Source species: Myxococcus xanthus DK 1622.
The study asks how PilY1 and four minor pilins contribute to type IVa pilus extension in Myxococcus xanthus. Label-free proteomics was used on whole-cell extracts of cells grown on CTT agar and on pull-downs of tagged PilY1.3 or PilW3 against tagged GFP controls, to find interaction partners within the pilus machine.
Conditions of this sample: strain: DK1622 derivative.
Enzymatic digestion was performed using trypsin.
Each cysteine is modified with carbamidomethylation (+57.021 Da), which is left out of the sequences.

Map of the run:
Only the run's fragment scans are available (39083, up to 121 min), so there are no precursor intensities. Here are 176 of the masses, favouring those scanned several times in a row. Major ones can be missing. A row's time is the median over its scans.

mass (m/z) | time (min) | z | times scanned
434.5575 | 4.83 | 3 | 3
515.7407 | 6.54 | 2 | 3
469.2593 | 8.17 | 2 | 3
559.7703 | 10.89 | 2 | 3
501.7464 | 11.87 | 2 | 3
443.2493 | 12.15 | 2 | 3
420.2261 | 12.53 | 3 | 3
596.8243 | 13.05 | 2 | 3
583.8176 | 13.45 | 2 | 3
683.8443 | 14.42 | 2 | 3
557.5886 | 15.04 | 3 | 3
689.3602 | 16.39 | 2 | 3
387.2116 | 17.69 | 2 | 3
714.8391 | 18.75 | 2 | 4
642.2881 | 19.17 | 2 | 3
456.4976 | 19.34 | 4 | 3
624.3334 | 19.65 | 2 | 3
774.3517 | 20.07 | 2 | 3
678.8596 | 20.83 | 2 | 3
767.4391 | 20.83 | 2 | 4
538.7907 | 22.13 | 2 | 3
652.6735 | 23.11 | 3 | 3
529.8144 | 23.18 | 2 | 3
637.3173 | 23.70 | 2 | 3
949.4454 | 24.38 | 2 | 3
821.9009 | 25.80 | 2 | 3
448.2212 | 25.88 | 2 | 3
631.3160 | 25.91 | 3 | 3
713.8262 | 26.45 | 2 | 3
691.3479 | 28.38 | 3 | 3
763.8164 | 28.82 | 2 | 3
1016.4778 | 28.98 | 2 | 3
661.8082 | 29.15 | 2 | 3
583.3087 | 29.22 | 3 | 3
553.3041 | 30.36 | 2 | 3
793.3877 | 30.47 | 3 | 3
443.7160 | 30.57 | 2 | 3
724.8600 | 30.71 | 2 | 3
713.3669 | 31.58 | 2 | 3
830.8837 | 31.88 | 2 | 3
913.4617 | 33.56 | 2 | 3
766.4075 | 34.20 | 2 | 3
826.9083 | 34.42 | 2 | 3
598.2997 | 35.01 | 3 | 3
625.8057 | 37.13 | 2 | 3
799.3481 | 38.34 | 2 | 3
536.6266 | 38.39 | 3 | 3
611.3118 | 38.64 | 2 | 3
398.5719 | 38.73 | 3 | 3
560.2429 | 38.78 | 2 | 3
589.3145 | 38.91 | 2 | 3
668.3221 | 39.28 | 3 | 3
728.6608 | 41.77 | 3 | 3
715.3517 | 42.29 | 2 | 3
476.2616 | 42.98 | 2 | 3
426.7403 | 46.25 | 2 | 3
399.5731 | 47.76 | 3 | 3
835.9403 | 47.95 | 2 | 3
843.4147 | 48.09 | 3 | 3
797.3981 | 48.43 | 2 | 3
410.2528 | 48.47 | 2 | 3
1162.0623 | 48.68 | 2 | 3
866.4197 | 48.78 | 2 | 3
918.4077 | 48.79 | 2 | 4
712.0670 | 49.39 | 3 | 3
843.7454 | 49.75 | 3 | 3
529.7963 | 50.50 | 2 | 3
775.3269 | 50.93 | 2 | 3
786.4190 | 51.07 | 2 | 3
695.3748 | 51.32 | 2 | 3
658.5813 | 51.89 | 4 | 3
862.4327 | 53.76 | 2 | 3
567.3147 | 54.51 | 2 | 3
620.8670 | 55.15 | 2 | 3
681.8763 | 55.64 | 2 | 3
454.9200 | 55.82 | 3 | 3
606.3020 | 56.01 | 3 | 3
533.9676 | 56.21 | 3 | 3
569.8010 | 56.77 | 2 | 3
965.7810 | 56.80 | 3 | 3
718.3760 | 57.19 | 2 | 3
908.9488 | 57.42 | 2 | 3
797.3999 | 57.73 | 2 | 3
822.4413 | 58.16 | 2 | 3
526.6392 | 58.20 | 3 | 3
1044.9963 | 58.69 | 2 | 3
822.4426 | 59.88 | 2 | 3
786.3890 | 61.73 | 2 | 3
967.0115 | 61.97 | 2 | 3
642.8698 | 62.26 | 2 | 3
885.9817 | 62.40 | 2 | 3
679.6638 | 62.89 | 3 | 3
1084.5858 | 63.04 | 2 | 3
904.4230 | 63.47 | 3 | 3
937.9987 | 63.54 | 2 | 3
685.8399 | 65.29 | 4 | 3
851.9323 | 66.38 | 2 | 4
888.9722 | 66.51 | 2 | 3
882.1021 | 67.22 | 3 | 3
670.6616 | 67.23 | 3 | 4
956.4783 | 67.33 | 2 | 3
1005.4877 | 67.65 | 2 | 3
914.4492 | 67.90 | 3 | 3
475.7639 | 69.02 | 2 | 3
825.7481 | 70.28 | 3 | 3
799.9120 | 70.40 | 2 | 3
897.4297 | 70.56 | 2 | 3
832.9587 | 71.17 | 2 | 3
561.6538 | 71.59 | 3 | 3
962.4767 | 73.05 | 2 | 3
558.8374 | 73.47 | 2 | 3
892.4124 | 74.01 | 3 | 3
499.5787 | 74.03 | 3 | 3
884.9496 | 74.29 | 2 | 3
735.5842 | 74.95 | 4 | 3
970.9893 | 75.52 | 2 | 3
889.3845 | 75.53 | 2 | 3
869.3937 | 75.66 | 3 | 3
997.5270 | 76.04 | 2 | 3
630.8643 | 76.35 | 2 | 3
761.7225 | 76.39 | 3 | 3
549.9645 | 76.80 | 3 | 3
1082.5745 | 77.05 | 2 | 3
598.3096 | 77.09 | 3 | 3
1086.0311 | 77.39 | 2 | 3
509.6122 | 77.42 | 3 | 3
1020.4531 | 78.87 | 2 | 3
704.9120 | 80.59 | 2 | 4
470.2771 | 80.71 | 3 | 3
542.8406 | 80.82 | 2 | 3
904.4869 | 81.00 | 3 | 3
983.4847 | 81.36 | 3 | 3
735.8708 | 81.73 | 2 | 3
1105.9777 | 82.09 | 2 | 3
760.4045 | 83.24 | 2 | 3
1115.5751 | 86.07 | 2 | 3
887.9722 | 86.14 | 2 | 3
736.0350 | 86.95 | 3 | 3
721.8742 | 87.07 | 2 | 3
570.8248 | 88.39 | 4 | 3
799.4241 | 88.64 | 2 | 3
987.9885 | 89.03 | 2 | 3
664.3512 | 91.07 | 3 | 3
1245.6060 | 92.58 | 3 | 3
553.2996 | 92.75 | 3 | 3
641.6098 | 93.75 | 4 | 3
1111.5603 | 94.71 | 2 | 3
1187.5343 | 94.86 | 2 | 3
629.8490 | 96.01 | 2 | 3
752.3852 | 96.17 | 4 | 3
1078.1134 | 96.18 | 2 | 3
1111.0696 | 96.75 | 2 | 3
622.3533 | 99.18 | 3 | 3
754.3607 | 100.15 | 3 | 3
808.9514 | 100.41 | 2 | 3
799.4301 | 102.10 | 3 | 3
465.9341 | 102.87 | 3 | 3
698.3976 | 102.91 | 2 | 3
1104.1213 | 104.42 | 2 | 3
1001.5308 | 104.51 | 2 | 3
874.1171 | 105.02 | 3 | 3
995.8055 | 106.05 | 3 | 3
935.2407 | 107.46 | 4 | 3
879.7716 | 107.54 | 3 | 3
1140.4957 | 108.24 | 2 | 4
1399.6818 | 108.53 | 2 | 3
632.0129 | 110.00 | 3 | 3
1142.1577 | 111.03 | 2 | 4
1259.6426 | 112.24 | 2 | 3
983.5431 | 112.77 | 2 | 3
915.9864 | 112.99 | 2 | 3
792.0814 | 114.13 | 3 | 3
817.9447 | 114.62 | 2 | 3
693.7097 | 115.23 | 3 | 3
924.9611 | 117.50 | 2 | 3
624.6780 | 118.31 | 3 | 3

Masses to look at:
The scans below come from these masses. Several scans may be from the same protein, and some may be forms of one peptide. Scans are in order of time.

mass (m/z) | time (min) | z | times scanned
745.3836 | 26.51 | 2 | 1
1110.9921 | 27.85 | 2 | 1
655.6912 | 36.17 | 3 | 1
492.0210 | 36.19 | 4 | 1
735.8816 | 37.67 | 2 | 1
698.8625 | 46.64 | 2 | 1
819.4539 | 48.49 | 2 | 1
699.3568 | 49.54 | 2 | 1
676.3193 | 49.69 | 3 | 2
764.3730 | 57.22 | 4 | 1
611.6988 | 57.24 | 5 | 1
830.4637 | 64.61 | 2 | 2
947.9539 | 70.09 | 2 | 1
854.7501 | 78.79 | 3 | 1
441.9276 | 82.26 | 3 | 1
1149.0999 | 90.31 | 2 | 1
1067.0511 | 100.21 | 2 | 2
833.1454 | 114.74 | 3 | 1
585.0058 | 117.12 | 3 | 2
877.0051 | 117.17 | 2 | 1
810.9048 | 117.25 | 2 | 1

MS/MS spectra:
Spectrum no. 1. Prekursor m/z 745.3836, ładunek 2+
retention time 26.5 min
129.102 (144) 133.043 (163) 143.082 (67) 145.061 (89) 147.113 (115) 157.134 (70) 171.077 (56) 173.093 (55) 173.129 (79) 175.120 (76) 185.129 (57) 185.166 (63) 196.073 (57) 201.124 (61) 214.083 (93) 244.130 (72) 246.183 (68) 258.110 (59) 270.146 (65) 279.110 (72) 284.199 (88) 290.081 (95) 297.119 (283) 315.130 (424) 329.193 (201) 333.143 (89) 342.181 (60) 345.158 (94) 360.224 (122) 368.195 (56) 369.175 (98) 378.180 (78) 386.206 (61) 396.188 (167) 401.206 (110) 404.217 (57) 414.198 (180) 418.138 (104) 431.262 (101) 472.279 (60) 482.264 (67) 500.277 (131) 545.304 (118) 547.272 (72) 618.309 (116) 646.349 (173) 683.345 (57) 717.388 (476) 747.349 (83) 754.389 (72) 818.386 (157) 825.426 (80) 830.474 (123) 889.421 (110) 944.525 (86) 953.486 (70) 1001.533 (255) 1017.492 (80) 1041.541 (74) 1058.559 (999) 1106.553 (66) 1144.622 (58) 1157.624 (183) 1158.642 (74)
Likeliest peptide: GSSTVGGNIATNAGGVK
Probability: 0.99
From: Oxidoreductase, FAD-binding (MXAN_6357, Q1CYP2)
Annotated peaks: 129.102 -> y1-H2O+, 145.061 -> b2+, 147.113 -> y1+, 173.093 -> int. AT, 173.129 -> int. TV-CO, 201.124 -> int. TV, 214.083 -> b3-H2O+, 246.183 -> y2+, 315.130 -> b4-H2O+, 333.143 -> b4+, 360.224 -> y4+, 414.198 -> b5-H2O+, 431.262 -> y5+, 545.304 -> y6+, 646.349 -> y7+, 717.388 -> y8+, 830.474 -> y9+, 944.525 -> y10+, 1001.533 -> y11+, 1041.541 -> y12-NH3+, 1058.559 -> y12+, 1157.624 -> y13+
Looks chimeric with: ALCEQAAEAAM[Oxidation]PGR/2 at m/z 745.84, with 175.120 -> y1+, 185.129 -> b2+, 329.193 -> y3+, 345.158 -> b3+, 747.349 -> y7+, 818.386 -> y8+, 889.421 -> y9+

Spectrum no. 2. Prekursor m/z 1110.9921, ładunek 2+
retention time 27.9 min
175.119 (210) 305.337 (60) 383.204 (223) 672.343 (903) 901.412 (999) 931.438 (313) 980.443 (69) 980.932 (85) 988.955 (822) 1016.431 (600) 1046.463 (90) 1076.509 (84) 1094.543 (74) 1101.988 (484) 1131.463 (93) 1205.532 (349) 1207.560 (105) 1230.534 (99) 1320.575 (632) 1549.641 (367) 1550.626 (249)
Likeliest peptide: EDDRNVYVVDDGGDANSPQR
Probability: 0.90
From: Lipoprotein (MXAN_0283, Q1DFL0)
Annotated peaks: 175.119 -> y1+, 383.204 -> y3-NH3+, 672.343 -> y6+, 901.412 -> y9+, 931.438 -> y17++, 980.443 -> y18-NH3++, 988.955 -> y18++, 1016.431 -> y10+, 1046.463 -> y19++, 1101.988 -> prec-H2O++, 1131.463 -> y11+, 1205.532 -> b10+, 1230.534 -> y12+, 1320.575 -> b11+, 1549.641 -> b14+

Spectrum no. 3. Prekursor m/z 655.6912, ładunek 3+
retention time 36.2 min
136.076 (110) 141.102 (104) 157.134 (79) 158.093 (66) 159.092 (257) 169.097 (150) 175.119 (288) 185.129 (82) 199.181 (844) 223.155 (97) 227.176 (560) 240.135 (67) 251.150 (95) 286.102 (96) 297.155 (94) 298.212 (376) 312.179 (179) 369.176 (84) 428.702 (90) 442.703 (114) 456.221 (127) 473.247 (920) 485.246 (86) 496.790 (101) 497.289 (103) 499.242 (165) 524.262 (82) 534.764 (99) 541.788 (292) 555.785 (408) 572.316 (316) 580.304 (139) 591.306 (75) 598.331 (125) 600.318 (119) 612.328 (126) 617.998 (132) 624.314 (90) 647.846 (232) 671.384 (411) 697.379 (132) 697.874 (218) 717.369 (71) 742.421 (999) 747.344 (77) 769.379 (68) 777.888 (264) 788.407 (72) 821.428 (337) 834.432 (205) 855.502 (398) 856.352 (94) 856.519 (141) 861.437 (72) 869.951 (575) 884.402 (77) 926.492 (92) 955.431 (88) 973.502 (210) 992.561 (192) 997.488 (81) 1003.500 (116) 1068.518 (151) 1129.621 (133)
Likeliest peptide: LLALCHQHHIAVVPSGGR
Probability: 0.99
From: Oxidoreductase, FAD-binding (MXAN_6357, Q1CYP2)
Annotated peaks: 157.134 -> int. LA-CO, 158.093 -> y1-NH3+, 175.119 -> y1+, 185.129 -> int. LA, 199.181 -> a2+, 223.155 -> int. HI-CO, 227.176 -> b2+, 251.150 -> int. HI, 298.212 -> b3+, 456.221 -> y5-NH3+, 473.247 -> y5+, 496.790 -> y10++, 497.289 -> y10++ M+1, 555.785 -> b9++, 572.316 -> y6+, 580.304 -> y16+++, 612.328 -> b10++, 617.998 -> y17+++, 647.846 -> b11++, 671.384 -> y7+, 697.379 -> b12++, 697.874 -> y13++, 742.421 -> y8+, 769.379 -> y14-NH3++, 777.888 -> y14++, 834.432 -> y15++, 855.502 -> y9+, 861.437 -> y16-NH3++, 869.951 -> y16++, 926.492 -> y17++, 973.502 -> b8+, 992.561 -> y10+, 1129.621 -> y11+

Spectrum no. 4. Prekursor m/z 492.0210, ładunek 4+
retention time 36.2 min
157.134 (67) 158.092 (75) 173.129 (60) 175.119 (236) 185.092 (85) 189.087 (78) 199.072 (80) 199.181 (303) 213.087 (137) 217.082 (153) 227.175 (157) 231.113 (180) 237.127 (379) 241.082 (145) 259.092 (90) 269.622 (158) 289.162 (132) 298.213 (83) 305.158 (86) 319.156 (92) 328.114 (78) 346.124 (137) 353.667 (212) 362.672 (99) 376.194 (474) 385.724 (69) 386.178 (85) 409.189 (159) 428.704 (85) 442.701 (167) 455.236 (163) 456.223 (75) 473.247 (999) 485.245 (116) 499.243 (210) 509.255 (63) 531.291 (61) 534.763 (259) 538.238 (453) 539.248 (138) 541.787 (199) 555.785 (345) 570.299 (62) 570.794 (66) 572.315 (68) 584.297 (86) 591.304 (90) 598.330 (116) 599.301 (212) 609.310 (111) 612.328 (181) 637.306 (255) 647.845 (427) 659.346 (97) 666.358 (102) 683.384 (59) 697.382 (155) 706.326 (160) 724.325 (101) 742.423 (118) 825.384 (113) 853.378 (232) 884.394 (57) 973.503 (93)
Same neutral mass as scan 3, at another charge and at about the same time. Shared peaks include scan 3's b9++, b10++, b11++, b12++, y1+, y5+, y6+ and y8+.
Likeliest peptide: LLALCHQHHIAVVPSGGR
Probability: 0.99
From: Oxidoreductase, FAD-binding (MXAN_6357, Q1CYP2)
Annotated peaks: 158.092 -> y1-NH3+, 175.119 -> y1+, 185.092 -> int. PS, 199.181 -> a2+, 227.175 -> b2+, 237.127 -> y5++, 289.162 -> y3+, 298.213 -> b3+, 376.194 -> y4+, 455.236 -> y5-H2O+, 456.223 -> y5-NH3+, 473.247 -> y5+, 555.785 -> b9++, 572.315 -> y6+, 612.328 -> b10++, 647.845 -> b11++, 697.382 -> b12++, 742.423 -> y8+, 973.503 -> b8+

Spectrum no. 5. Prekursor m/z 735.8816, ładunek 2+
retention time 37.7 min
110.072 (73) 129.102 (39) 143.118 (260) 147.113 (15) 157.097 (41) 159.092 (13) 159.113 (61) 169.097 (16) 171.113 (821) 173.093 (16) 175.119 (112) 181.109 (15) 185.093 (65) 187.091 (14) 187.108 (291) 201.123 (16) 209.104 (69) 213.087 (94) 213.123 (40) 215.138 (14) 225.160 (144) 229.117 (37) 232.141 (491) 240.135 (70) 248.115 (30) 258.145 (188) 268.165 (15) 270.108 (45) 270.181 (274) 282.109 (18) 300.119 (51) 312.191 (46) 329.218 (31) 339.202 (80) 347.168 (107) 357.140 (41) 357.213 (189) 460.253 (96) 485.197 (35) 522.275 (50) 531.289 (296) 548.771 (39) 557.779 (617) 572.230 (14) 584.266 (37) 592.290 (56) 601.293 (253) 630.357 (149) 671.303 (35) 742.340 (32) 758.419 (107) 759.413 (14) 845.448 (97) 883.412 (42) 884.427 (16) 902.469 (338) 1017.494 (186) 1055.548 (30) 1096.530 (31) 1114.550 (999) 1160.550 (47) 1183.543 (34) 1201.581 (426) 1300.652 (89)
Likeliest peptide: VAVSPN[Deamidated]GSQVALDGR
Probability: 0.99
From: Lipoprotein (MXAN_0283, Q1DFL0)
Annotated peaks: 143.118 -> a2+, 157.097 -> int. SP-CO, 159.113 -> int. VS-CO, 169.097 -> int. VS-H2O, 171.113 -> b2+, 175.119 -> y1+, 185.093 -> int. SP, 187.108 -> int. VS, 201.123 -> int. LD-CO, 213.087 -> int. PN[Deamidated], 229.117 -> int. LD, 232.141 -> y2+, 240.135 -> int. AVS-H2O, 258.145 -> int. AVS, 270.108 -> int. PN[Deamidated]G, 270.181 -> b3+, 282.109 -> int. SPN[Deamidated]-H2O, 300.119 -> int. SPN[Deamidated], 329.218 -> a4+, 339.202 -> b4-H2O+, 347.168 -> y3+, 357.140 -> int. SPN[Deamidated]G, 357.213 -> b4+, 460.253 -> y4+, 485.197 -> int. PN[Deamidated]GSQ, 531.289 -> y5+, 548.771 -> y11-H2O++, 557.779 -> y11++, 584.266 -> int. PN[Deamidated]GSQV, 592.290 -> y12-H2O++, 601.293 -> y12++, 630.357 -> y6+, 758.419 -> y7+, 845.448 -> y8+, 902.469 -> y9+, 1017.494 -> y10+, 1096.530 -> y11-H2O+, 1114.550 -> y11+, 1201.581 -> y12+, 1300.652 -> y13+

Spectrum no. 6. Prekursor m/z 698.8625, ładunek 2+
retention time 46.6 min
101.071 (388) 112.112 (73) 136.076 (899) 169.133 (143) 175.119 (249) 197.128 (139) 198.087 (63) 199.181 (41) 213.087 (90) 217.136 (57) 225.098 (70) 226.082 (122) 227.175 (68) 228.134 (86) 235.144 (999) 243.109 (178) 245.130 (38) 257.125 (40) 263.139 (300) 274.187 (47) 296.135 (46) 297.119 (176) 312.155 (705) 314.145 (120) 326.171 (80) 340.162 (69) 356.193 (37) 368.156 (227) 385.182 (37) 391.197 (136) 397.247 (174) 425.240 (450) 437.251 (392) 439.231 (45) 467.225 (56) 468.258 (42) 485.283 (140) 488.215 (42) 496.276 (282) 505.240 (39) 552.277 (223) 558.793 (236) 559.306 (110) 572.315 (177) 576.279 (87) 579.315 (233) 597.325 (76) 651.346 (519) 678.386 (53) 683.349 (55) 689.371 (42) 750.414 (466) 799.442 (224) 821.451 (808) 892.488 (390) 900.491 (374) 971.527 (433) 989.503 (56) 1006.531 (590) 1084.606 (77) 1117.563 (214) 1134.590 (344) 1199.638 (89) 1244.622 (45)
Likeliest peptide: YVQNAAVVDYVR
Probability: 0.99
From: Peptidase, M48 (Ste24 endopeptidase) family (MXAN_5933, Q1CZV3)
Annotated peaks: 101.071 -> imm Q, 136.076 -> imm Y, 175.119 -> y1+, 228.134 -> int. VQ, 235.144 -> a2+, 243.109 -> int. QN, 245.130 -> b2-H2O+, 257.125 -> int. NAA, 263.139 -> b2+, 274.187 -> y2+, 314.145 -> int. QNA, 356.193 -> int. NAAV, 385.182 -> int. QNAA, 391.197 -> b3+, 437.251 -> y3+, 488.215 -> b4-NH3+, 505.240 -> b4+, 552.277 -> y4+, 558.793 -> y10-H2O++, 576.279 -> b5+, 651.346 -> y5+, 750.414 -> y6+, 821.451 -> y7+, 892.488 -> y8+, 989.503 -> y9-NH3+, 1006.531 -> y9+, 1117.563 -> y10-NH3+, 1134.590 -> y10+

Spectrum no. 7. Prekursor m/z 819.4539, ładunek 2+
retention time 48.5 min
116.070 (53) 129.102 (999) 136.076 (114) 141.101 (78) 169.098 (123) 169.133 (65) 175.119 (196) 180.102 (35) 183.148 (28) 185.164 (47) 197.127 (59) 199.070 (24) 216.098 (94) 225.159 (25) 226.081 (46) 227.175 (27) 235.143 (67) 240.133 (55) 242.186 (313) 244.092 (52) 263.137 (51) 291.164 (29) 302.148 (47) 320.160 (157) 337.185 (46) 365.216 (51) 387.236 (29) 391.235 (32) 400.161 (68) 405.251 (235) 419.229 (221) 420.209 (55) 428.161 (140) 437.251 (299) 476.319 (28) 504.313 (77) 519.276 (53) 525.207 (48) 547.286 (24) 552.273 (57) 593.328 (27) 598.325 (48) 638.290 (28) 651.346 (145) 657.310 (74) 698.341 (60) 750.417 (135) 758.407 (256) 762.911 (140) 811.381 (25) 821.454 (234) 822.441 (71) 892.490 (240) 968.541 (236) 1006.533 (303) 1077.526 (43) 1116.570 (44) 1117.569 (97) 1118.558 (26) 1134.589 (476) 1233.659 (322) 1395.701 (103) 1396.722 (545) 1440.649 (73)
Against scan 6, the neutral mass is about 241.18 Da heavier. Recurring here: scan 6's y3+, y4+, y5+, y6+, y7+, y8+, y9+ and y10+. Moved by the same mass: that scan's b2+ to 504.313 (b4+ here).
Likeliest peptide: IKYVQNAAVVDYVR
Probability: 0.99
From: Peptidase, M48 (Ste24 endopeptidase) family (MXAN_5933, Q1CZV3)
Annotated peaks: 136.076 -> imm Y, 175.119 -> y1+, 225.159 -> b2-NH3+, 235.143 -> int. YV-CO, 242.186 -> b2+, 263.137 -> int. YV, 387.236 -> b3-H2O+, 391.235 -> int. KYV, 405.251 -> b3+, 437.251 -> y3+, 476.319 -> a4+, 504.313 -> b4+, 552.273 -> y4+, 651.346 -> y5+, 750.417 -> y6+, 762.911 -> y13++, 821.454 -> y7+, 892.490 -> y8+, 1006.533 -> y9+, 1116.570 -> y10-H2O+, 1117.569 -> y10-NH3+, 1134.589 -> y10+, 1233.659 -> y11+, 1396.722 -> y12+

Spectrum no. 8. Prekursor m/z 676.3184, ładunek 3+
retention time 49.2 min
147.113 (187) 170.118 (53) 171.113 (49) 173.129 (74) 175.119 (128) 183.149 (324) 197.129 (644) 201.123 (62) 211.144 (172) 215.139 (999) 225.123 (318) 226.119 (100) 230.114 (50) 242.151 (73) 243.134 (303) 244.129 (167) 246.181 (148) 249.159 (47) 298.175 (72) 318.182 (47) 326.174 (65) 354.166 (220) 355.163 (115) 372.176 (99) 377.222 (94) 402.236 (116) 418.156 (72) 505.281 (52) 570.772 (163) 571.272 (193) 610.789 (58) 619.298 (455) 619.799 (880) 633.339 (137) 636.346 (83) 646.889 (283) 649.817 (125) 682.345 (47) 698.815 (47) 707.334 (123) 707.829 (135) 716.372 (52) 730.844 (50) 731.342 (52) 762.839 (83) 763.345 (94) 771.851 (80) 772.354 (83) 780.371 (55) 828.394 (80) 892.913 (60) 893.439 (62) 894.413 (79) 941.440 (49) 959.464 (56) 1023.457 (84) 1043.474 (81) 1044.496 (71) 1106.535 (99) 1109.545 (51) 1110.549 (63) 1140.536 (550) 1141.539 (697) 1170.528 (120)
Likeliest peptide: none found

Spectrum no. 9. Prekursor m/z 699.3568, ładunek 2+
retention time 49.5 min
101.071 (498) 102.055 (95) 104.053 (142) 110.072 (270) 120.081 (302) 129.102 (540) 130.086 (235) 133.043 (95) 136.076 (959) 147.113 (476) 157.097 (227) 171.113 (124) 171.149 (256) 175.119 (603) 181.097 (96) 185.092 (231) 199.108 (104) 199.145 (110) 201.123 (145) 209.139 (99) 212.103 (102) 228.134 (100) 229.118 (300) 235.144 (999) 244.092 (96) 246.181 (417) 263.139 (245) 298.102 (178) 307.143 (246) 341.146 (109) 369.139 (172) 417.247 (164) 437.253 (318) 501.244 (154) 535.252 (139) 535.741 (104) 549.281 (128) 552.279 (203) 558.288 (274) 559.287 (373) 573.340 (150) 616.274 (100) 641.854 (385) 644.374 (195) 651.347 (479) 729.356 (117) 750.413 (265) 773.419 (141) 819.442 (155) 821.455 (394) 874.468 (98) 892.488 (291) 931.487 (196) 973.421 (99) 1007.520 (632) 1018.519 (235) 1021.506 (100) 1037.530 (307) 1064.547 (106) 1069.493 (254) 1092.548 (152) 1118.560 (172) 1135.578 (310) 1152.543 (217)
Against scan 6, this peptide measures about 0.99 Da heavier. The peaks in common include scan 6's b2+, y1+, y3+, y4+, y5+, y6+, y7+ and y8+. Moved by the same mass: that scan's y9+ to 1007.520, y10+ to 1135.578.
Likeliest peptide: YVQN[Deamidated]AAVVDYVR
Probability: 0.99
From: Peptidase, M48 (Ste24 endopeptidase) family (MXAN_5933, Q1CZV3)
Annotated peaks: 101.071 -> imm Q, 136.076 -> imm Y, 171.113 -> int. AV, 171.149 -> int. VV-CO, 175.119 -> y1+, 199.145 -> int. VV, 228.134 -> int. VQ, 235.144 -> a2+, 244.092 -> int. QN[Deamidated], 263.139 -> b2+, 437.253 -> y3+, 535.252 -> y4-NH3+, 552.279 -> y4+, 559.287 -> y10-H2O++, 651.347 -> y5+, 729.356 -> b7-H2O+, 750.413 -> y6+, 821.455 -> y7+, 874.468 -> y8-H2O+, 892.488 -> y8+, 1007.520 -> y9+, 1118.560 -> y10-NH3+, 1135.578 -> y10+

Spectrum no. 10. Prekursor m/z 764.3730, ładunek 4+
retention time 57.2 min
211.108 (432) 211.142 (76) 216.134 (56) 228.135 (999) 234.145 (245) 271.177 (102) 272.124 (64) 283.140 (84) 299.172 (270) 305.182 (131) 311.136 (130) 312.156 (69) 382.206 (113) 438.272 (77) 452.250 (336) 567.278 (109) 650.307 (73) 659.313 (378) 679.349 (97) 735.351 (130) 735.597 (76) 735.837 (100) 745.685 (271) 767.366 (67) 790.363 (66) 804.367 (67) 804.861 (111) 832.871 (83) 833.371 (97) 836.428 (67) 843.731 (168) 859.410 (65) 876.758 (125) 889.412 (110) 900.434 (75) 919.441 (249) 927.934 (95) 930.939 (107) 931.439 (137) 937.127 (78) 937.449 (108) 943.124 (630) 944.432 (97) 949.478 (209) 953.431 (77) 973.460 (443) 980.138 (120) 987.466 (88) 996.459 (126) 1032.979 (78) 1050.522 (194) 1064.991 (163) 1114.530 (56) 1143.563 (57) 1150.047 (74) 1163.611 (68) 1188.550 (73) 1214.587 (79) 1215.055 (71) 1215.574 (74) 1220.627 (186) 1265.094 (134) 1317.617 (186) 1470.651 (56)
Likeliest peptide: VQAGAVTEAVHHHCAEHGLTWPVDFASK
Probability: 0.99
From: Oxidoreductase, FAD-binding (MXAN_6357, Q1CYP2)
Annotated peaks: 211.108 -> b2-NH3+, 216.134 -> y2-H2O+, 228.135 -> b2+, 234.145 -> y2+, 271.177 -> a3+, 299.172 -> b3+, 305.182 -> y3+, 312.156 -> int. PVD, 382.206 -> y7++, 452.250 -> y4+, 567.278 -> y5+, 679.349 -> y12++, 735.351 -> y13-NH3++, 843.731 -> y22+++, 859.410 -> y15++, 876.758 -> y23+++, 900.434 -> y24+++, 919.441 -> y25+++, 927.934 -> y16++, 943.124 -> y26+++, 949.478 -> y8+, 987.466 -> y17-H2O++, 996.459 -> y17++, 1050.522 -> y9+, 1064.991 -> y18++, 1114.530 -> y19++, 1150.047 -> y20++, 1163.611 -> y10+, 1220.627 -> y11+, 1265.094 -> y22++

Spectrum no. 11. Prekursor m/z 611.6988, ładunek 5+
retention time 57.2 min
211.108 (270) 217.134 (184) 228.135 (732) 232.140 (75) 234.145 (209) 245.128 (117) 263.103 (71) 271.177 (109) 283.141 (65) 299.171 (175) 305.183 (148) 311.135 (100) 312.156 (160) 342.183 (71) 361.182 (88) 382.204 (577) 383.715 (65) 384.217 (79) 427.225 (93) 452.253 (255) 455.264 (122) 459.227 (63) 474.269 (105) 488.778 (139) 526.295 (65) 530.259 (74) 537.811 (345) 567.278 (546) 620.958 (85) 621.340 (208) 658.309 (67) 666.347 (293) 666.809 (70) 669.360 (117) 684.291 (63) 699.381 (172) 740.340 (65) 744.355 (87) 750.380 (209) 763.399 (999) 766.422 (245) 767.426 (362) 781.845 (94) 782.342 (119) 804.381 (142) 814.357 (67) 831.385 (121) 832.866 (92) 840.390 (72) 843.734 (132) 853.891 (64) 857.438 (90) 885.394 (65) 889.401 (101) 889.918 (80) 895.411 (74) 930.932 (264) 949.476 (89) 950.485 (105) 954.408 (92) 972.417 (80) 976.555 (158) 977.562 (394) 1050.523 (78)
Same neutral mass as scan 10, at another charge and at about the same time. The peaks in common include that scan's y2+, y3+, y4+, y5+, y7++, y8+, y9+ and y22+++.
Likeliest peptide: VQAGAVTEAVHHHCAEHGLTWPVDFASK
Probability: 0.90
From: Oxidoreductase, FAD-binding (MXAN_6357, Q1CYP2)
Annotated peaks: 211.108 -> b2-NH3+, 228.135 -> b2+, 234.145 -> y2+, 263.103 -> int. DF, 271.177 -> a3+, 299.171 -> b3+, 305.183 -> y3+, 312.156 -> int. PVD, 382.204 -> y7++, 427.225 -> b5+, 452.253 -> y4+, 459.227 -> int. PVDF, 526.295 -> b6+, 530.259 -> int. PVDFA, 567.278 -> y5+, 666.347 -> y6+, 740.340 -> b14-H2O++, 763.399 -> y7+, 840.390 -> b16-H2O++, 843.734 -> y22+++, 949.476 -> y8+, 950.485 -> y8+ M+1, 1050.523 -> y9+

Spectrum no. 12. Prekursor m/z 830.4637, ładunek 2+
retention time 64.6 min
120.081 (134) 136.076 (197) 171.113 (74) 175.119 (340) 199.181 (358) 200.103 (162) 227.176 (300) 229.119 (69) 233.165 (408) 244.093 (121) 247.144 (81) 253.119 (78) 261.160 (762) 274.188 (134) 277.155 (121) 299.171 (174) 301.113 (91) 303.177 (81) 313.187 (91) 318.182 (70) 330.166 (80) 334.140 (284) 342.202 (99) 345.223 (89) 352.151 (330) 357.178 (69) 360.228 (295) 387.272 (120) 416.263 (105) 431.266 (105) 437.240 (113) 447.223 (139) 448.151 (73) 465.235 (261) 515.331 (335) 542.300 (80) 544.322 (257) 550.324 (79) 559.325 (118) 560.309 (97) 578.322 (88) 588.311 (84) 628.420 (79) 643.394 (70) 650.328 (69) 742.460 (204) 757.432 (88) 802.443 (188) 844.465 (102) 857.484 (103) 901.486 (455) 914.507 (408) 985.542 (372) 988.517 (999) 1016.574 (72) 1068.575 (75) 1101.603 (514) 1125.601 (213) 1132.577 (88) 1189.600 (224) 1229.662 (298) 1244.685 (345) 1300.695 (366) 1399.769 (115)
Likeliest peptide: IFVAQLSGSNVGALQR
Probability: 0.99
From: Lipoprotein (MXAN_0283, Q1DFL0)
Annotated peaks: 120.081 -> imm F, 171.113 -> int. VA, 175.119 -> y1+, 200.103 -> int. AQ, 233.165 -> a2+, 247.144 -> int. FV, 261.160 -> b2+, 299.171 -> int. VAQ, 303.177 -> y2+, 313.187 -> int. AQL, 318.182 -> int. FVA, 360.228 -> b3+, 416.263 -> y3+, 431.266 -> b4+, 542.300 -> b5-NH3+, 544.322 -> y5+, 559.325 -> b5+, 643.394 -> y6+, 757.432 -> y7+, 844.465 -> y8+, 901.486 -> y9+, 988.517 -> y10+, 1101.603 -> y11+, 1229.662 -> y12+, 1300.695 -> y13+, 1399.769 -> y14+
Looks chimeric with: LLDQGM[Oxidation]AGDNIGALVR/2 at m/z 829.93, with 227.176 -> b2+, 274.188 -> y2+, 342.202 -> b3+, 387.272 -> y3+, 515.331 -> y5+, 628.420 -> y6+, 742.460 -> y7+, 857.484 -> y8+, 914.507 -> y9+, 985.542 -> y10+, 1132.577 -> y11+, 1189.600 -> y12+

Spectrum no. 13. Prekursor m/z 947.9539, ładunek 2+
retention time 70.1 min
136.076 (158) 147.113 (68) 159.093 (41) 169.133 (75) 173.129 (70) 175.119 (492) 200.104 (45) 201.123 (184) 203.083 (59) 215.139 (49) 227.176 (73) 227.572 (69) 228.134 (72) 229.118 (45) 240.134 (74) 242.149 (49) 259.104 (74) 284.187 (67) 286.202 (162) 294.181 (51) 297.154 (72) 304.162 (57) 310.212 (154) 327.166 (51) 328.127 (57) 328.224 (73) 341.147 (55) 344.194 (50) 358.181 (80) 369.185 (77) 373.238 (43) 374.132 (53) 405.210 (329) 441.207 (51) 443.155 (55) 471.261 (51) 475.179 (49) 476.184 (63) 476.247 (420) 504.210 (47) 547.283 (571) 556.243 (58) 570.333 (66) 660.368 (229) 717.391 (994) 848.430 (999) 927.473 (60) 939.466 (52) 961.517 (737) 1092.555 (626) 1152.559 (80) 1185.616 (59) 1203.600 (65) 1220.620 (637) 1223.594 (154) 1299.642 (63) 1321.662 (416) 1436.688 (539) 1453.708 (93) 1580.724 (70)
Likeliest peptide: no peptide assigned

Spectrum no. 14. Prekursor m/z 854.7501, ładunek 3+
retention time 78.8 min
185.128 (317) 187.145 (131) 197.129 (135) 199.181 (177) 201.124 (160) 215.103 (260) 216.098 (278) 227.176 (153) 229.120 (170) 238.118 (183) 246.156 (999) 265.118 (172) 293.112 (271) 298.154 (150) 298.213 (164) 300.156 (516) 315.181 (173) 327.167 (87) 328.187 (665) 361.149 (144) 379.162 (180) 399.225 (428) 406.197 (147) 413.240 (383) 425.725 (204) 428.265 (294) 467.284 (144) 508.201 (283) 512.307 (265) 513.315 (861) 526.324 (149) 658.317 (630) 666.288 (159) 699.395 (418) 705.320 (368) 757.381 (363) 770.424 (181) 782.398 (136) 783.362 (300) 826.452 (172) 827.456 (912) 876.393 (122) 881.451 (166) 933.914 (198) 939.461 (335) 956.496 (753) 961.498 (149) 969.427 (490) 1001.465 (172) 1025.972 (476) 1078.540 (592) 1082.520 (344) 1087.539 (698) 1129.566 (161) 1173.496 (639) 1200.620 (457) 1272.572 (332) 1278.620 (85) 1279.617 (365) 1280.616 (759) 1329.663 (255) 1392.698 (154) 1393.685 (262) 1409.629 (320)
Likeliest peptide: VDLALLADADGVHVGDEDVPAEDAR
Probability: 0.99
From: Thiamine-phosphate synthase (thiE, Q1D282)
Annotated peaks: 215.103 -> b2+, 246.156 -> y2+, 298.213 -> int. LAL, 300.156 -> int. DLA, 328.187 -> b3+, 399.225 -> b4+, 413.240 -> int. DLAL, 512.307 -> b5+, 658.317 -> y6+, 705.320 -> y13++, 757.381 -> y7+, 783.362 -> y15++, 876.393 -> y17++, 933.914 -> y18++, 969.427 -> y19++, 1001.465 -> y9+, 1025.972 -> y20++, 1082.520 -> y21++, 1173.496 -> y11+, 1272.572 -> y12+, 1409.629 -> y13+
Looks chimeric with: NTYELMEGAWPAVAR/2 at m/z 854.41, with 216.098 -> b2+, 379.162 -> b3+, 508.201 -> b4+, 513.315 -> y5+, 699.395 -> y6+, 827.456 -> y8+, 956.496 -> y9+, 1087.539 -> y10+, 1200.620 -> y11+, 1329.663 -> y12+

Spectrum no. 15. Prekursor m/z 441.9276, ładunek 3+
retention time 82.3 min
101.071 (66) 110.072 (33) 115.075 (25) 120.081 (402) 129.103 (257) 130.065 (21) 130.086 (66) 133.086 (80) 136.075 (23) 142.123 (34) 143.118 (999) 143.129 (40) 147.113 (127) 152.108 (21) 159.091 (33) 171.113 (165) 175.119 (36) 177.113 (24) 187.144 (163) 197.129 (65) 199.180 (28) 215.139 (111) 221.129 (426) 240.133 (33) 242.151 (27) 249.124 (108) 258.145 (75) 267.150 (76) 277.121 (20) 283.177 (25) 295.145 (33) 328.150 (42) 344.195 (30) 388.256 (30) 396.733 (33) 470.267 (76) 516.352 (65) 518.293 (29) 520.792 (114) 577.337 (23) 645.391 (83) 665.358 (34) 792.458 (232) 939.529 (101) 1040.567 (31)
Likeliest peptide: GLITFFEKLQK
Probability: 0.99
From: Peptidase, M48 (Ste24 endopeptidase) family (MXAN_5933, Q1CZV3)
Annotated peaks: 101.071 -> imm Q, 120.081 -> imm F, 129.103 -> y1-H2O+, 130.086 -> y1-NH3+, 143.118 -> a2+, 147.113 -> y1+, 171.113 -> b2+, 187.144 -> int. IT-CO, 197.129 -> int. IT-H2O, 215.139 -> int. IT, 221.129 -> int. TF-CO, 242.151 -> int. LQ, 249.124 -> int. TF, 258.145 -> y2-NH3+, 267.150 -> int. FF-CO, 295.145 -> int. FF, 388.256 -> y3+, 396.733 -> y6++, 470.267 -> y7++, 516.352 -> y4+, 518.293 -> int. FEKL, 520.792 -> y8++, 577.337 -> y9++, 645.391 -> y5+, 792.458 -> y6+, 939.529 -> y7+, 1040.567 -> y8+

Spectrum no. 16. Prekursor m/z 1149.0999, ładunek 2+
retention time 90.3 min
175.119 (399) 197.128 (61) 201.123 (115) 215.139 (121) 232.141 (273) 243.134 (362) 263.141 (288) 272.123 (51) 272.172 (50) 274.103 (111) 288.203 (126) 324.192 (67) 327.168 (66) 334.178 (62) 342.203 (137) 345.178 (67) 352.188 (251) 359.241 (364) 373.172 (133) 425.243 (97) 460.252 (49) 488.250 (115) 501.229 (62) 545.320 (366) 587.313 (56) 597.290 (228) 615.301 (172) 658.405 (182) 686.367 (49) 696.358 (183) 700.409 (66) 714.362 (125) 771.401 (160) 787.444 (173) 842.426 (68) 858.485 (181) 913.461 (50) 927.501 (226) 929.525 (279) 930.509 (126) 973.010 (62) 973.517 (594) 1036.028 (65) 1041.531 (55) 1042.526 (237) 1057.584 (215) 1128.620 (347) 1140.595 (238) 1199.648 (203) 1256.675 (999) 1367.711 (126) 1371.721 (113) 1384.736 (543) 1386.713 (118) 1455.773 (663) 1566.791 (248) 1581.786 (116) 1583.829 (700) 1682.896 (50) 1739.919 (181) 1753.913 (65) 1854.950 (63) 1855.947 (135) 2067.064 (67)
Likeliest peptide: ELVTDGVQAQGAAQAAELWALR
Probability: 0.99
From: Oxidoreductase, FAD-binding (MXAN_6357, Q1CYP2)
Annotated peaks: 175.119 -> y1+, 201.123 -> int. VT, 215.139 -> a2+, 243.134 -> b2+, 272.123 -> int. DGV, 274.103 -> int. TDG, 288.203 -> y2+, 324.192 -> b3-H2O+, 342.203 -> b3+, 359.241 -> y3+, 373.172 -> int. VTDG, 425.243 -> b4-H2O+, 545.320 -> y4+, 597.290 -> b6-H2O+, 615.301 -> b6+, 658.405 -> y5+, 696.358 -> b7-H2O+, 714.362 -> b7+, 787.444 -> y6+, 842.426 -> b8+, 858.485 -> y7+, 913.461 -> b9+, 929.525 -> y8+, 1041.531 -> b10+, 1057.584 -> y9+, 1128.620 -> y10+, 1140.595 -> prec-NH3++, 1199.648 -> y11+, 1256.675 -> y12+, 1367.711 -> y13-NH3+, 1384.736 -> y13+, 1455.773 -> y14+, 1566.791 -> y15-NH3+, 1583.829 -> y15+, 1682.896 -> y16+, 1739.919 -> y17+, 1854.950 -> y18+, 1855.947 -> y18+ M+1

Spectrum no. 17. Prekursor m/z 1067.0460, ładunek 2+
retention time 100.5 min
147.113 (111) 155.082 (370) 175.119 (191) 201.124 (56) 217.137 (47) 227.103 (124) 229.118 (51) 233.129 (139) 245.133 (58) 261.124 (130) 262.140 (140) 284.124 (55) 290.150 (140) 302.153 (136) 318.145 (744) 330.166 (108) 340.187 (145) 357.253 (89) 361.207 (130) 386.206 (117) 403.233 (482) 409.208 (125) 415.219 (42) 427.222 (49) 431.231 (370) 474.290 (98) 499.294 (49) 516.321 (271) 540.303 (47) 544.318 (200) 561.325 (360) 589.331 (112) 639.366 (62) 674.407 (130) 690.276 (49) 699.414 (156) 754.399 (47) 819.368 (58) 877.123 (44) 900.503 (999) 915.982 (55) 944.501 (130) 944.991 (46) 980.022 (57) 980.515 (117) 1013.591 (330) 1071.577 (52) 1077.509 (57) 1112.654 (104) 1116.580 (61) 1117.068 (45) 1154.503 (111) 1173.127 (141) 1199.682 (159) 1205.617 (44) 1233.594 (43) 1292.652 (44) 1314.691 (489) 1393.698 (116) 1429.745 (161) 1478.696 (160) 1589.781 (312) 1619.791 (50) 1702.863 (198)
Likeliest peptide: GPYLLCDDSVLPEISLVDK
Probability: 0.99
From: Thiamine-phosphate synthase (thiE, Q1D282)
Annotated peaks: 147.113 -> y1+, 155.082 -> b2+, 201.124 -> int. IS, 227.103 -> int. PE, 233.129 -> int. PY-CO, 261.124 -> int. PY, 262.140 -> y2+, 290.150 -> a3+, 318.145 -> b3+, 330.166 -> int. EIS, 340.187 -> int. LPE, 361.207 -> y3+, 403.233 -> a4+, 415.219 -> int. DSVL, 427.222 -> int. PEIS, 431.231 -> b4+, 474.290 -> y4+, 516.321 -> a5+, 540.303 -> int. PEISL, 544.318 -> b5+, 561.325 -> y5+, 674.407 -> y6+, 819.368 -> b7+, 900.503 -> y8+, 1013.591 -> y9+, 1112.654 -> y10+, 1199.682 -> y11+, 1233.594 -> b11+, 1429.745 -> y13+, 1589.781 -> y14+, 1702.863 -> y15+

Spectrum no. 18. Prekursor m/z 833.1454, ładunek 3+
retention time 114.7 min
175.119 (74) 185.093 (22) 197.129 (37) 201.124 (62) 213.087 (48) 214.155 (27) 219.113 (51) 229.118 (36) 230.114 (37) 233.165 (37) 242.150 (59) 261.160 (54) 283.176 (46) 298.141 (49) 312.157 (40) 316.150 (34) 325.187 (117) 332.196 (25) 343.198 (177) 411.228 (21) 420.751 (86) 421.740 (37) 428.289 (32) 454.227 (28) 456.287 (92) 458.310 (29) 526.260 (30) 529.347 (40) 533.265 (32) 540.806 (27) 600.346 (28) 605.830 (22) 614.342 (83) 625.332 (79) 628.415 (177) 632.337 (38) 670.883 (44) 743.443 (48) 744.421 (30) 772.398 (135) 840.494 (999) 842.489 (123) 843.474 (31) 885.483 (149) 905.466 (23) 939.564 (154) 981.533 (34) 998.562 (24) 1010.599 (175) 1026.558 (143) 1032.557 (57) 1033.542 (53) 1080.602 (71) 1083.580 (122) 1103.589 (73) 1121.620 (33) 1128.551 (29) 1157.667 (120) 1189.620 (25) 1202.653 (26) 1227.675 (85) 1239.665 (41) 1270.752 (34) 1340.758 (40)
Likeliest peptide: LTQLPGKQDVFLFAVPDVAAVLR
Probability: 0.99
From: Oxidoreductase, FAD-binding (MXAN_6357, Q1CYP2)
Annotated peaks: 175.119 -> y1+, 185.093 -> int. PD-CO, 197.129 -> b2-H2O+, 213.087 -> int. PD, 214.155 -> int. QL-CO, 219.113 -> int. FA, 230.114 -> int. TQ, 233.165 -> int. FL-CO, 242.150 -> int. QL, 261.160 -> int. FL, 283.176 -> int. PGK, 312.157 -> int. VPD, 325.187 -> b3-H2O+, 332.196 -> int. LFA, 343.198 -> b3+, 420.751 -> y8++, 428.289 -> a4+, 454.227 -> int. PDVAA, 456.287 -> b4+, 458.310 -> y4+, 526.260 -> int. PGKQD, 529.347 -> y5+, 540.806 -> b10++, 605.830 -> b11-NH3++, 614.342 -> b11++, 625.332 -> int. PGKQDV, 628.415 -> y6+, 670.883 -> b12++, 743.443 -> y7+, 744.421 -> b13++, 840.494 -> y8+, 939.564 -> y9+, 981.533 -> b9+, 1010.599 -> y10+, 1080.602 -> b10+, 1157.667 -> y11+, 1227.675 -> b11+, 1270.752 -> y12+, 1340.758 -> b12+

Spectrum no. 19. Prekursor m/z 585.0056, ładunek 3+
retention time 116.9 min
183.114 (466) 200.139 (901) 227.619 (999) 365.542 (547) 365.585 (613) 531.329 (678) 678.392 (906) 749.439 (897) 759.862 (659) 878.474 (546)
Likeliest peptide: QVPAPVLGLEAFASVVR
Probability: 0.90
From: Thiamine-phosphate synthase (thiE, Q1D282)
Annotated peaks: 200.139 -> a2+, 531.329 -> y5+, 678.392 -> y6+, 749.439 -> y7+, 878.474 -> y8+

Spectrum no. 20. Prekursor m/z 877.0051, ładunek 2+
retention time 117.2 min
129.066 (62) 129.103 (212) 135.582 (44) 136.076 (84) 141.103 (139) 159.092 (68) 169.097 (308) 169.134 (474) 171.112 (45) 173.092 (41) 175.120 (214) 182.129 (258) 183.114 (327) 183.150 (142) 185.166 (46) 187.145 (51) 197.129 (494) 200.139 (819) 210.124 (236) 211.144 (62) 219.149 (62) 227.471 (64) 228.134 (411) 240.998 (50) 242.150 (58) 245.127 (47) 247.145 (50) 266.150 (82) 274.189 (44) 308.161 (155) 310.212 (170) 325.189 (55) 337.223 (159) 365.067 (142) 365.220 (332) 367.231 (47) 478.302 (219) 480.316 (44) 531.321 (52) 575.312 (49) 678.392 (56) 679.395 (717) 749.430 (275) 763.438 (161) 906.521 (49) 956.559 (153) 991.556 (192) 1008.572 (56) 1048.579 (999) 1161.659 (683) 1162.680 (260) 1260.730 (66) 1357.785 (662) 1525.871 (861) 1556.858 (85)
The same neutral mass as scan 19, at another charge and at about the same time. Shared peaks include scan 19's y5+, y6+ and y7+.
Likeliest peptide: QVPAPVLGLEAFASVVR
Probability: 0.99
From: Thiamine-phosphate synthase (thiE, Q1D282)
Annotated peaks: 141.103 -> int. PA-CO, 169.097 -> int. PA, 169.134 -> int. VP-CO, 171.112 -> int. LG, 175.120 -> y1+, 197.129 -> int. VP, 200.139 -> a2+, 210.124 -> b2-H2O+, 228.134 -> b2+, 266.150 -> int. PAP, 274.189 -> y2+, 308.161 -> b3-NH3+, 310.212 -> int. PVL, 325.189 -> b3+, 365.220 -> int. VPAP, 367.231 -> int. PVLG, 478.302 -> int. PAPVL, 480.316 -> int. PVLGL, 531.321 -> y5+, 678.392 -> y6+, 679.395 -> y13++, 749.430 -> y7+, 763.438 -> y15++, 991.556 -> y9+, 1048.579 -> y10+, 1161.659 -> y11+, 1260.730 -> y12+, 1357.785 -> y13+, 1525.871 -> y15+

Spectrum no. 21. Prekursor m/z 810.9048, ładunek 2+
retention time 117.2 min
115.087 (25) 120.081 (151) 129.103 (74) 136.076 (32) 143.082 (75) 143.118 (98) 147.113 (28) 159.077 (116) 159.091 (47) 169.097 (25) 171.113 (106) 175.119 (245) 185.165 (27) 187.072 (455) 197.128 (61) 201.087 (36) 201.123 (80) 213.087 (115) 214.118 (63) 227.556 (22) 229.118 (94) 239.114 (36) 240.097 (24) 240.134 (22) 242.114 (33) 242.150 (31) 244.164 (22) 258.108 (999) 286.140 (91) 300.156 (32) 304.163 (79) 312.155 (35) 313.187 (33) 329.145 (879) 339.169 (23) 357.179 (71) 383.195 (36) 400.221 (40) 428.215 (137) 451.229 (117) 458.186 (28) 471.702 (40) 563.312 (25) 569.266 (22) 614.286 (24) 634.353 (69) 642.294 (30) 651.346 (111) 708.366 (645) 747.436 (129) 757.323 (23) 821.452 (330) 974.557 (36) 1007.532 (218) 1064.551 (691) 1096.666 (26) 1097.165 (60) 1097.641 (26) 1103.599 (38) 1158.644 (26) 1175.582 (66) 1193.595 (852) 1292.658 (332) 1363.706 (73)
Likeliest peptide: DAAAVEGWLGSLFER
Probability: 0.99
From: Oxidoreductase, FAD-binding (MXAN_6357, Q1CYP2)
Annotated peaks: 115.087 -> int. AA-CO, 120.081 -> imm F, 143.082 -> int. AA, 143.118 -> int. AV-CO, 159.077 -> a2+, 159.091 -> imm W, 171.113 -> int. AV, 175.119 -> y1+, 187.072 -> b2+, 201.123 -> int. SL, 214.118 -> int. AAA, 229.118 -> int. VE, 240.097 -> b3-H2O+, 242.150 -> int. AAV, 258.108 -> b3+, 286.140 -> int. VEG, 300.156 -> int. AVE, 304.163 -> y2+, 313.187 -> int. AAAV, 329.145 -> b4+, 357.179 -> int. AVEG, 400.221 -> a5+, 428.215 -> b5+, 451.229 -> y3+, 651.346 -> y5+, 708.366 -> y6+, 821.452 -> y7+, 1007.532 -> y8+, 1064.551 -> y9+, 1175.582 -> y10-H2O+, 1193.595 -> y10+, 1292.658 -> y11+, 1363.706 -> y12+

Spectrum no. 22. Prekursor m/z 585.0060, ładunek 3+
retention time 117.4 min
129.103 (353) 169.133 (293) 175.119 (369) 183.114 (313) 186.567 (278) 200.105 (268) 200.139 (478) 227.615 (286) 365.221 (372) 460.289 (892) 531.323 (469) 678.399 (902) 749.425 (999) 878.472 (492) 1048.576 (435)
Same neutral mass as scan 20, in a different charge state and at about the same time. The peaks in common include scan 20's y1+, y5+, y6+, y7+ and y10+.
Likeliest peptide: QVPAPVLGLEAFASVVR
Probability: 0.90
From: Thiamine-phosphate synthase (thiE, Q1D282)
Annotated peaks: 175.119 -> y1+, 200.139 -> a2+, 365.221 -> int. VPAP, 460.289 -> y4+, 531.323 -> y5+, 678.399 -> y6+, 749.425 -> y7+, 878.472 -> y8+, 1048.576 -> y10+

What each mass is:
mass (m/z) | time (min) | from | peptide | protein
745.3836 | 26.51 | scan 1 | GSSTVGGNIATNAGGVK | Oxidoreductase, FAD-binding (Q1CYP2)
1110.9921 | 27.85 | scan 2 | EDDRNVYVVDDGGDANSPQR | Lipoprotein (Q1DFL0)
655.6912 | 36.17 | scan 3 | LLALCHQHHIAVVPSGGR | Oxidoreductase, FAD-binding (Q1CYP2)
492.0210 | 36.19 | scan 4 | LLALCHQHHIAVVPSGGR | Oxidoreductase, FAD-binding (Q1CYP2)
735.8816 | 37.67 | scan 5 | VAVSPN[Deamidated]GSQVALDGR | Lipoprotein (Q1DFL0)
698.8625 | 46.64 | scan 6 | YVQNAAVVDYVR | Peptidase, M48 (Ste24 endopeptidase) family (Q1CZV3)
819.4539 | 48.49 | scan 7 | IKYVQNAAVVDYVR | Peptidase, M48 (Ste24 endopeptidase) family (Q1CZV3)
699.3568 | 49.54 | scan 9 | YVQN[Deamidated]AAVVDYVR | Peptidase, M48 (Ste24 endopeptidase) family (Q1CZV3)
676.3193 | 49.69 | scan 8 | unknown | -
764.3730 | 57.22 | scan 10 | VQAGAVTEAVHHHCAEHGLTWPVDFASK | Oxidoreductase, FAD-binding (Q1CYP2)
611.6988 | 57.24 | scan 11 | VQAGAVTEAVHHHCAEHGLTWPVDFASK | Oxidoreductase, FAD-binding (Q1CYP2)
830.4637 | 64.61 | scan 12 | IFVAQLSGSNVGALQR | Lipoprotein (Q1DFL0)
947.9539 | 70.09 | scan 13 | unknown | -
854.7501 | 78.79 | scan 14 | VDLALLADADGVHVGDEDVPAEDAR | thiE
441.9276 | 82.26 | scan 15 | GLITFFEKLQK | Peptidase, M48 (Ste24 endopeptidase) family (Q1CZV3)
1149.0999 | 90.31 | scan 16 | ELVTDGVQAQGAAQAAELWALR | Oxidoreductase, FAD-binding (Q1CYP2)
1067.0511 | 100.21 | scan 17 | GPYLLCDDSVLPEISLVDK | thiE
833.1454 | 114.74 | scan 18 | LTQLPGKQDVFLFAVPDVAAVLR | Oxidoreductase, FAD-binding (Q1CYP2)
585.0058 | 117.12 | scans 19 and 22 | QVPAPVLGLEAFASVVR | thiE
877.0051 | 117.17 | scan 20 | QVPAPVLGLEAFASVVR | thiE
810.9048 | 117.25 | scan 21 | DAAAVEGWLGSLFER | Oxidoreductase, FAD-binding (Q1CYP2)

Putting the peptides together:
- Scans 1, 3, 4, 10, 11, 16, 18 and 21: 6 peptides of Oxidoreductase, FAD-binding (MXAN_6357, Q1CYP2). These scans cover residues 60-77, 113-157, 217-239 and 292-328 of its 468 residues.
- Scans 2, 5 and 12: 3 peptides of Lipoprotein (MXAN_0283, Q1DFL0). These scans cover residues 48-67, 225-239 and 247-262 of its 320 residues.
- Scans 6, 7, 9 and 15: 3 peptides of Peptidase, M48 (Ste24 endopeptidase) family (MXAN_5933, Q1CZV3). These scans cover residues 59-72 and 210-220 of its 274 residues.
- Scans 14, 17, 19, 20 and 22: 3 peptides of Thiamine-phosphate synthase (thiE, Q1D282). These scans cover residues 12-30, 78-102 and 144-160 of its 218 residues.